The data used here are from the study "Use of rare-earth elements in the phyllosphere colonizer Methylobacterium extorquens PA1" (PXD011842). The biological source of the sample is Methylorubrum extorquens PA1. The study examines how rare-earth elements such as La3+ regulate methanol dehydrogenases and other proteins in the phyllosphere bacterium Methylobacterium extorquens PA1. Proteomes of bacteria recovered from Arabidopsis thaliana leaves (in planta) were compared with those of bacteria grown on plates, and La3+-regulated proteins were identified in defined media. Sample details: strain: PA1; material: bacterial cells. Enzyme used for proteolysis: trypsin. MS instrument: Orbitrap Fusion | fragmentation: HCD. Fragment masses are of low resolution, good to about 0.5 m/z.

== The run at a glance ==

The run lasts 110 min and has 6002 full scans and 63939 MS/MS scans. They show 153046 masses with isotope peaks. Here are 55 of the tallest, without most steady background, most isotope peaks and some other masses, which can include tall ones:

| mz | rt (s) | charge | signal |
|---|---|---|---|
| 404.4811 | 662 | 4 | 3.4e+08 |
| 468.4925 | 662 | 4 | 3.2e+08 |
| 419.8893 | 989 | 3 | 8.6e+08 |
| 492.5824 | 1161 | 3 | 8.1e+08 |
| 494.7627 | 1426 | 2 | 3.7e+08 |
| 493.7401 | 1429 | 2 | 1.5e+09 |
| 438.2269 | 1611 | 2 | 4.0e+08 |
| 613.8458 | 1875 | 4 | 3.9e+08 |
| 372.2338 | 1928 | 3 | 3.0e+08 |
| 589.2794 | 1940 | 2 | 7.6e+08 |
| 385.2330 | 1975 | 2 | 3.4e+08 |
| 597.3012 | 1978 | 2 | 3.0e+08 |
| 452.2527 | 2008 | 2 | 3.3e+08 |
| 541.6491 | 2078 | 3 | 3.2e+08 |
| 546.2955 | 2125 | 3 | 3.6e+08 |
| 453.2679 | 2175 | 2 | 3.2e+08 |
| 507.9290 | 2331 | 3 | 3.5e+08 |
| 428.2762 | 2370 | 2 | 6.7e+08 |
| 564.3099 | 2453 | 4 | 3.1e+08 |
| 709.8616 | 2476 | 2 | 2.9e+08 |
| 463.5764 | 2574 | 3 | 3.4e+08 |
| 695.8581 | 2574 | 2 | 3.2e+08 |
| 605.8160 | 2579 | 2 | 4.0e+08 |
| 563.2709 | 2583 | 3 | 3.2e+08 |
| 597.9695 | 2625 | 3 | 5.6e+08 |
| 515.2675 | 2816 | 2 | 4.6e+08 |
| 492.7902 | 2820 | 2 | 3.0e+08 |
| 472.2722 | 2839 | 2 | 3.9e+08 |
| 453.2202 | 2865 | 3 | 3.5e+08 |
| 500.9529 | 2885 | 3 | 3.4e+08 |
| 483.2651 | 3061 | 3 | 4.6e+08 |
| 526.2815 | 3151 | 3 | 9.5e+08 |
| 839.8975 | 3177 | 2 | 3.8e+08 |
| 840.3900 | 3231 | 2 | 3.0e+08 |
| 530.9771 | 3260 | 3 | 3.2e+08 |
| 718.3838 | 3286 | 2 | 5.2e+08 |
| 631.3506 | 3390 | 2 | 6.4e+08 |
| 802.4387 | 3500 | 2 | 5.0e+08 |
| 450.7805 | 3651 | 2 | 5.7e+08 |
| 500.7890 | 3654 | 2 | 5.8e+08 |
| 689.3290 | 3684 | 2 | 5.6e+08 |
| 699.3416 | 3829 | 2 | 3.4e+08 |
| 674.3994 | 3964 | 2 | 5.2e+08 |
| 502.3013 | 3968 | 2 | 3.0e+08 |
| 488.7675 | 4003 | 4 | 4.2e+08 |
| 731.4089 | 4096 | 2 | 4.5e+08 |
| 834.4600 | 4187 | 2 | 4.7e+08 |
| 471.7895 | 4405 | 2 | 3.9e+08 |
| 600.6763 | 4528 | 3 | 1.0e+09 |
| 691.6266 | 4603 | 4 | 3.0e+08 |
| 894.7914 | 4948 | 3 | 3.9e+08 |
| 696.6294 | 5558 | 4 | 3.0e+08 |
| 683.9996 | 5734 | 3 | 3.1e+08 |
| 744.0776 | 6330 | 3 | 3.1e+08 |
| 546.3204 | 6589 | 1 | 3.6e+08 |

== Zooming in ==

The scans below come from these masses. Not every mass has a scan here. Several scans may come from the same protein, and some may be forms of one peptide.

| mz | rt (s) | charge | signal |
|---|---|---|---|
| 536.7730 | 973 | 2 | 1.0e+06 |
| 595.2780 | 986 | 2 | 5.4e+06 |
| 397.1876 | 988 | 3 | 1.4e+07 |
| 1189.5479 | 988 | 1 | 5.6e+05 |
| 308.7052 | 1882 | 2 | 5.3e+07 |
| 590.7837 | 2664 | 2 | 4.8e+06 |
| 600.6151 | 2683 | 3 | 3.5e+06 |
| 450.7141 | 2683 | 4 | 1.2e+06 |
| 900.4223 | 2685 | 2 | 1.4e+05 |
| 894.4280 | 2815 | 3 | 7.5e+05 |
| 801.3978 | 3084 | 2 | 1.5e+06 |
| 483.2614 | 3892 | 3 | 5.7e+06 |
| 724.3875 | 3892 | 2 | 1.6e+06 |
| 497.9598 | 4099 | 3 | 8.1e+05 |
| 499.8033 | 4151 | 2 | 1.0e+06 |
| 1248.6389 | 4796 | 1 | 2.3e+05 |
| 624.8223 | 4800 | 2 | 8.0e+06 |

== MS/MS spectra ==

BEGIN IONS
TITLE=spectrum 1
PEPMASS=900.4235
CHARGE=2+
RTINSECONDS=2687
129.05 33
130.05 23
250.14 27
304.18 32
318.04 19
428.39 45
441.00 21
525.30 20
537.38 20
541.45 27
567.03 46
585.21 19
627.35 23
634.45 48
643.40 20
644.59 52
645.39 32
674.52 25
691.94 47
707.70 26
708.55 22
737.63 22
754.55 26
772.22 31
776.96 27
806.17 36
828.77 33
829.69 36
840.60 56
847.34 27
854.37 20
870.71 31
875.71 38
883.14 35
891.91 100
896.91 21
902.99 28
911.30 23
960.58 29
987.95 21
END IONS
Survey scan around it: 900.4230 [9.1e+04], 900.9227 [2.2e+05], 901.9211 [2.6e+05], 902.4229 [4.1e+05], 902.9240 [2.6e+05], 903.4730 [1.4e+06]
Peak assignments:
304.18 y2
829.69 y7
960.58 y8
428.39 b4
541.45 b5
840.60 b8
707.70 b7-H2O
891.91 prec-H2O 2+
Candidate sequences:
1. GRVDILADMSGHDEER - 90%
Source protein: Glutamate synthase [NADPH] large chain (BK022_15095, A0A1S1P404, Methylorubrum extorquens)

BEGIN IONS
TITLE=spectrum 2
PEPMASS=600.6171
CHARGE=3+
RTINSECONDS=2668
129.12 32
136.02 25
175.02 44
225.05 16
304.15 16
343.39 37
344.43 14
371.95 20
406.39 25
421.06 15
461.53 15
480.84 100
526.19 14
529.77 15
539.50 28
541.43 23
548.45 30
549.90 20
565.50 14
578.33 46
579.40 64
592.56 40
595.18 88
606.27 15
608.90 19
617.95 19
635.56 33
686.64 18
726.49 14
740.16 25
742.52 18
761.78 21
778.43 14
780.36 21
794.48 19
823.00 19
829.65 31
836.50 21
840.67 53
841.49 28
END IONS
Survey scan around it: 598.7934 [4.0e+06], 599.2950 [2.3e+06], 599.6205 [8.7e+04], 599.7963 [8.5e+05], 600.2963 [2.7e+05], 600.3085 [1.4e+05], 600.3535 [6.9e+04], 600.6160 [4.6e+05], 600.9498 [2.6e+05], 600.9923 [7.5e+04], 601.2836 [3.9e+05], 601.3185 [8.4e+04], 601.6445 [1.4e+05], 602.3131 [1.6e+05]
Same neutral mass as scan 1, at another charge and at about the same time. The peaks in common include scan 1's b5, b8, y2 and y7.
Peak assignments:
175.02 y1
304.15 y2
548.45 y4
343.39 y5 2+
742.52 y6
371.95 y6 2+
829.65 y7
480.84 y8 2+
541.43 b5
840.67 b8
617.95 b12-H2O 2+
740.16 b14-H2O 2+
841.49 b8 iso1
Candidate sequences:
1. GRVDILADMSGHDEER - 99%
Source protein: Glutamate synthase [NADPH] large chain (BK022_15095, A0A1S1P404, Methylorubrum extorquens)

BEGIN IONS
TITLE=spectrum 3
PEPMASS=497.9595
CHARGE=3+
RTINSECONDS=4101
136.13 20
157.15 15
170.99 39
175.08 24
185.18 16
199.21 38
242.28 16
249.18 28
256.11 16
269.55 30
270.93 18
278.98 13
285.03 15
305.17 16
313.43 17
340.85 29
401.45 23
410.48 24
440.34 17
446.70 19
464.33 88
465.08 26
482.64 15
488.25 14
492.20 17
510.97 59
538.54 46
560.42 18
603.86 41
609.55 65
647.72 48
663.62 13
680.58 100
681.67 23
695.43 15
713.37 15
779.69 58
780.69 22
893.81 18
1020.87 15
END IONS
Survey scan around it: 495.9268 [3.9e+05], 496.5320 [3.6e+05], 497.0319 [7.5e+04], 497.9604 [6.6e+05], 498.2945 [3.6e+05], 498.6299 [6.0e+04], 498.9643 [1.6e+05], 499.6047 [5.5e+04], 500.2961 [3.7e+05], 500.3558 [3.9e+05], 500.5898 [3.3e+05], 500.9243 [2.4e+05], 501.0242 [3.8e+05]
Peak assignments:
401.45 y3
538.54 y4
609.55 y5
680.58 y6
340.85 y6 2+
779.69 y7
482.64 y9 2+
1020.87 y10
510.97 y10 2+
560.42 y11 2+
603.86 y12 2+
647.72 y13 2+
464.33 y14 3+
199.21 b2
663.62 y6-NH3
492.20 prec-H2O 3+
681.67 y6 iso1
780.69 y7 iso1
Candidate sequences:
1. TPSSVGALVAAHLLR - 99%
Source protein: Methyltransferase domain-containing protein (KEC54_27825, A0AAX3WH21, Methylorubrum extorquens)

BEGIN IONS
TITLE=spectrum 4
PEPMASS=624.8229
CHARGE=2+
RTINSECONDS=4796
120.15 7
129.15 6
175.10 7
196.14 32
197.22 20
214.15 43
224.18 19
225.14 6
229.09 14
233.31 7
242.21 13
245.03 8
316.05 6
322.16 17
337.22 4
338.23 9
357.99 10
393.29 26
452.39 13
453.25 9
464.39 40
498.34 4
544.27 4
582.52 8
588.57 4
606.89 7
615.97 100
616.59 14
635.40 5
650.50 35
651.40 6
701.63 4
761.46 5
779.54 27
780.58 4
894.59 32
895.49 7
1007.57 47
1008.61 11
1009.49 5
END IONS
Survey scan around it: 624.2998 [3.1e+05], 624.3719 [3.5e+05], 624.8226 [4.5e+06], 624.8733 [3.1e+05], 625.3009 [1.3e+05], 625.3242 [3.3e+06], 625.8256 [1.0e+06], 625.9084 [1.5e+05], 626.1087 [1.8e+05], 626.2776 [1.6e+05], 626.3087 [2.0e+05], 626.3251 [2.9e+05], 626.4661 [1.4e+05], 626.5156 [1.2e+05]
Peak assignments:
175.10 y1
322.16 y2
393.29 y3
464.39 y4
650.50 y5
779.54 y6
894.59 y7
1007.57 y8
242.21 b2
761.46 y6-H2O
224.18 b2-H2O
337.22 b3-H2O
338.23 b3-NH3
452.39 b4-H2O
582.52 b5-NH3
214.15 a2
615.97 prec-H2O 2+
120.15 imm(F)
651.40 y5 iso1
780.58 y6 iso1
895.49 y7 iso1
1008.61 y8 iso1
Candidate sequences:
1. QILDEWAAFR - 99%
Source protein: Glutamate synthase [NADPH] large chain (BK022_15095, A0A1S1P404, Methylorubrum extorquens)

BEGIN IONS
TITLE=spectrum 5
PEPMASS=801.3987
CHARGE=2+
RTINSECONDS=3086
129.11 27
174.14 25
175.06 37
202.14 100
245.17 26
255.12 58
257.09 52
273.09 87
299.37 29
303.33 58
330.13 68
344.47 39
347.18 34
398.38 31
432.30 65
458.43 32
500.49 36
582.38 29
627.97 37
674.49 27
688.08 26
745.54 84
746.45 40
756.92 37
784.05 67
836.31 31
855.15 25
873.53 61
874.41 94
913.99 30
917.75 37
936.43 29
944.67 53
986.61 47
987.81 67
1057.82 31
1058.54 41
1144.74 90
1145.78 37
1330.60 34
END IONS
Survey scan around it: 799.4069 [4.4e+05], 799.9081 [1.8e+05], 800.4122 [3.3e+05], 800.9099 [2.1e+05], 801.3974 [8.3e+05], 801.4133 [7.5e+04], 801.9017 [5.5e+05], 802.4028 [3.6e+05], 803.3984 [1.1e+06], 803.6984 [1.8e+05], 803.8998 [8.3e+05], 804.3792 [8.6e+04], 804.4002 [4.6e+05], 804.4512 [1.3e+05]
Peak assignments:
175.06 y1
303.33 y3
432.30 y4
674.49 y6
745.54 y7
873.53 y8
986.61 y9
1057.82 y10
1144.74 y11
202.14 b2
273.09 b3
330.13 b4
458.43 b5
255.12 b3-H2O
174.14 a2
245.17 a3
746.45 y7 iso1
1145.78 y11 iso1
Candidate sequences:
1. NSAGQSALQAELEGAR - 99%
Source protein: DUF4148 domain-containing protein (KEC54_17155, A0AAX3WC96, Methylorubrum extorquens)

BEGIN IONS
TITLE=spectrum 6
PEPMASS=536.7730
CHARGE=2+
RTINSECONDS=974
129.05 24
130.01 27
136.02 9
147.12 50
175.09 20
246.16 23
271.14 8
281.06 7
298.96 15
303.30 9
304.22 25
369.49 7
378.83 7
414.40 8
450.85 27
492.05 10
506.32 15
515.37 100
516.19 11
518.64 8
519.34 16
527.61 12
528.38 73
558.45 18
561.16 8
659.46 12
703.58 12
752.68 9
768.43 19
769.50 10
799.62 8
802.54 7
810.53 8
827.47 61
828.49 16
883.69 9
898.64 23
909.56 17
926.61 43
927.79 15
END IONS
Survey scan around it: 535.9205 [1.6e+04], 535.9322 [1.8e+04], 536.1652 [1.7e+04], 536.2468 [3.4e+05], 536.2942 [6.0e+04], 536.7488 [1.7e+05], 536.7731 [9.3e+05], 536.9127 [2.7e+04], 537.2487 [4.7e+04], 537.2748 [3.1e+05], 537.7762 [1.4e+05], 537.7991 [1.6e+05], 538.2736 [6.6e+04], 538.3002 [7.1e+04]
Peak assignments: -
Candidate sequences: unassigned

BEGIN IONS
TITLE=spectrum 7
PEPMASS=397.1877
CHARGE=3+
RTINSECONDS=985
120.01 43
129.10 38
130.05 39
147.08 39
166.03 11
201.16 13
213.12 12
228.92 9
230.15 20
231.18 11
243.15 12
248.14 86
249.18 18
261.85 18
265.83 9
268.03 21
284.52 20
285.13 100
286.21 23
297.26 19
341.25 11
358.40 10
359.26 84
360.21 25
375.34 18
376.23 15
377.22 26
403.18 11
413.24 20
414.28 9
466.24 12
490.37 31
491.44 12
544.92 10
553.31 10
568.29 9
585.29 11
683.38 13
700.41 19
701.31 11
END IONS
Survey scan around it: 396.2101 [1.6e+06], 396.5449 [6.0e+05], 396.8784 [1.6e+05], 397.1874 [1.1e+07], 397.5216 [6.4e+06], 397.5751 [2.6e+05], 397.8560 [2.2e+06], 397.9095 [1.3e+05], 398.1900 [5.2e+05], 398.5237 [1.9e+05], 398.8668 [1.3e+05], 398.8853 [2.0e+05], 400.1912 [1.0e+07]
Peak assignments:
147.08 y1
248.14 y2
377.22 y3
490.37 y4
285.13 b2
413.24 b3
585.29 b5
700.41 b6
129.10 y1-H2O
130.05 y1-NH3
230.15 y2-H2O
120.01 imm(F)
491.44 y4 iso1
701.31 b6 iso1
Candidate sequences:
1. FHQDGDLETK - 99%
Source protein: Glutamate synthase [NADPH] large chain (BK022_15095, A0A1S1P404, Methylorubrum extorquens)

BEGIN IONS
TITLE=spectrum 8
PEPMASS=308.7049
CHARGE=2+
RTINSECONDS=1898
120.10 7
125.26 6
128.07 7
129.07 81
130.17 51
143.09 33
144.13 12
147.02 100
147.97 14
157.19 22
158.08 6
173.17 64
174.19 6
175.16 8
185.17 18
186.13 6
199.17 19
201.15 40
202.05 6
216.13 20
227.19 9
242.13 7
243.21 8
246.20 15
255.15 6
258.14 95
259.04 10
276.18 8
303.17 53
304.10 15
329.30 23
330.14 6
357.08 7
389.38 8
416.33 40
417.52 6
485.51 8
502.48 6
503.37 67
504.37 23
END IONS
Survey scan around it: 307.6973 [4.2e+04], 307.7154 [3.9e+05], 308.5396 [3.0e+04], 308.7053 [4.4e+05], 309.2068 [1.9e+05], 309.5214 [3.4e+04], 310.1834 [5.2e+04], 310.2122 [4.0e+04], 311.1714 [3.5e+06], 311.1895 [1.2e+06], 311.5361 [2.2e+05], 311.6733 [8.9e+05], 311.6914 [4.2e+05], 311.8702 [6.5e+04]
Peak assignments: -
Candidate sequences: unassigned

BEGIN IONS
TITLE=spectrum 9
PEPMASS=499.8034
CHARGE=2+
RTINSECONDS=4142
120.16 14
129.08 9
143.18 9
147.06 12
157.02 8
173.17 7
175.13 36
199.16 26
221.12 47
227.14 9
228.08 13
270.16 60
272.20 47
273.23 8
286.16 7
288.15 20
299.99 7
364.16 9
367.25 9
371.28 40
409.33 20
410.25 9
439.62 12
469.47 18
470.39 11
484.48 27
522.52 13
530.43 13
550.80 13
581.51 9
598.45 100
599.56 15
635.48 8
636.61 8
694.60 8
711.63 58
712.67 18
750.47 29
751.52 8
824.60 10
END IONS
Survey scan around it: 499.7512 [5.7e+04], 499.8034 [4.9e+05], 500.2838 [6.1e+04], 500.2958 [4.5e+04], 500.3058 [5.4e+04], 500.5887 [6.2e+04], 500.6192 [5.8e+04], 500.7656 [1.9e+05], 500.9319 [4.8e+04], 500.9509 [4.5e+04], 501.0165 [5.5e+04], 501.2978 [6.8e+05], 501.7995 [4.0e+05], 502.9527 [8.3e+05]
Peak assignments:
272.20 y2
371.28 y3
484.48 y4
598.45 y5
299.99 y5 2+
711.63 y6
824.60 y7
288.15 b3
157.02 b2-H2O
270.16 b3-H2O
147.06 a2
175.13 y1 or b2
599.56 y5 iso1
712.67 y6 iso1
Candidate sequences:
1. SSLLNLVPR - 99%
Source protein: ABC transporter ATP-binding protein (KEC54_16065, A0AAX3W9B8, Methylorubrum extorquens)

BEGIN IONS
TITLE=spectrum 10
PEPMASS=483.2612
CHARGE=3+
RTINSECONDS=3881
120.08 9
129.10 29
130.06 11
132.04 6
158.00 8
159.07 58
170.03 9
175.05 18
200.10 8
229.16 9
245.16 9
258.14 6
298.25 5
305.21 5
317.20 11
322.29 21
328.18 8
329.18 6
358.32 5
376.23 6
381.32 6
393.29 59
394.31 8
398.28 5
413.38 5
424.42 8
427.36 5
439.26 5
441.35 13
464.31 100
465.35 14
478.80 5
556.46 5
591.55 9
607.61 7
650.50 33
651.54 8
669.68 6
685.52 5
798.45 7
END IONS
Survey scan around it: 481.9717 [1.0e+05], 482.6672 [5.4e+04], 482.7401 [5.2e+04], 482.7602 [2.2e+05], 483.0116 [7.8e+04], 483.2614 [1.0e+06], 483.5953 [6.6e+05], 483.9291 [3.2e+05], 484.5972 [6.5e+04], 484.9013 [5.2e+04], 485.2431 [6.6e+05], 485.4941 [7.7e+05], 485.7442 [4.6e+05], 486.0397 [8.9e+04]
Compared with scan 4, the neutral mass is about 199.13 Da heavier. The peaks in common include scan 4's y1, y2, y3, y4 and y5. Shifted by that mass: that scan's b2 to 441.35 (b4 here).
Peak assignments:
175.05 y1
322.29 y2
393.29 y3
464.31 y4
650.50 y5
200.10 b2
328.18 b3
441.35 b4
798.45 b7
158.00 y1-NH3
305.21 y2-NH3
376.23 y3-NH3
381.32 y6-H2O 2+
424.42 b4-NH3
120.08 imm(F)
159.07 imm(W)
394.31 y3 iso1
465.35 y4 iso1
651.54 y5 iso1
Candidate sequences:
1. AKQILDEWAAFR - 99%
Source protein: Glutamate synthase [NADPH] large chain (BK022_15095, A0A1S1P404, Methylorubrum extorquens)

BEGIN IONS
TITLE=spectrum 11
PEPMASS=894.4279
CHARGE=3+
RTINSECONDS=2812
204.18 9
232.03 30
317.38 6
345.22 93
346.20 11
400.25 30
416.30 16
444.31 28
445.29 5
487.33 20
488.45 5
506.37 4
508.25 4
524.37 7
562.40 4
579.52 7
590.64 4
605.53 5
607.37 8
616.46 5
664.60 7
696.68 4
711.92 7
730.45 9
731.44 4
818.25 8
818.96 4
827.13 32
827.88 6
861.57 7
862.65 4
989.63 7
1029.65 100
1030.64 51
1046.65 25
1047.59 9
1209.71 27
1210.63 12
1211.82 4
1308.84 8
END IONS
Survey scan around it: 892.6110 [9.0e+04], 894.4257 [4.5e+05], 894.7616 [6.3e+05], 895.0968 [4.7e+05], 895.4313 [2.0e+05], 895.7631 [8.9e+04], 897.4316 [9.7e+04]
Peak assignments: -
Candidate sequences: none found

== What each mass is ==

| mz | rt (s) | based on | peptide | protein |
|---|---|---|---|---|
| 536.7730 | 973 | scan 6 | unlabelled | - |
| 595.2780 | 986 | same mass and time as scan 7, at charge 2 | FHQDGDLETK | Glutamate synthase [NADPH] large chain (A0A1S1P404) |
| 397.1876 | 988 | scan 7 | FHQDGDLETK | Glutamate synthase [NADPH] large chain (A0A1S1P404) |
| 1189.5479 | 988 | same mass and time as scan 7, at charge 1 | FHQDGDLETK | Glutamate synthase [NADPH] large chain (A0A1S1P404) |
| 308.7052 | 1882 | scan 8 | unlabelled | - |
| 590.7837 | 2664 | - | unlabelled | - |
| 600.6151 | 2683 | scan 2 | GRVDILADMSGHDEER | Glutamate synthase [NADPH] large chain (A0A1S1P404) |
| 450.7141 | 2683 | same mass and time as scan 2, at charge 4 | GRVDILADMSGHDEER | Glutamate synthase [NADPH] large chain (A0A1S1P404) |
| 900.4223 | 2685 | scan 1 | GRVDILADMSGHDEER | Glutamate synthase [NADPH] large chain (A0A1S1P404) |
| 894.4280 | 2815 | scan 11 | unlabelled | - |
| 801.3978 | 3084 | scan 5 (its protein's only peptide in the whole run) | NSAGQSALQAELEGAR | DUF4148 domain-containing protein (A0AAX3WC96) (rests on one peptide) |
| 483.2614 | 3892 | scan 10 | AKQILDEWAAFR | Glutamate synthase [NADPH] large chain (A0A1S1P404) |
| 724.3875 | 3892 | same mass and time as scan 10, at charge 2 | AKQILDEWAAFR | Glutamate synthase [NADPH] large chain (A0A1S1P404) |
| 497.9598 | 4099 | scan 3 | TPSSVGALVAAHLLR | Methyltransferase domain-containing protein (A0AAX3WH21) |
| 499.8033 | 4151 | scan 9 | SSLLNLVPR | ABC transporter ATP-binding protein (A0AAX3W9B8) |
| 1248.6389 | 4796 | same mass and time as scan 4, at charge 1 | QILDEWAAFR | Glutamate synthase [NADPH] large chain (A0A1S1P404) |
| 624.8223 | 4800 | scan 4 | QILDEWAAFR | Glutamate synthase [NADPH] large chain (A0A1S1P404) |

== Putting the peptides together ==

- Scans 1, 2, 4, 7 and 10: 4 peptides of Glutamate synthase [NADPH] large chain (BK022_15095, A0A1S1P404, Methylorubrum extorquens). These scans cover residues 1491-1516 and 1533-1544 of its 1572 residues.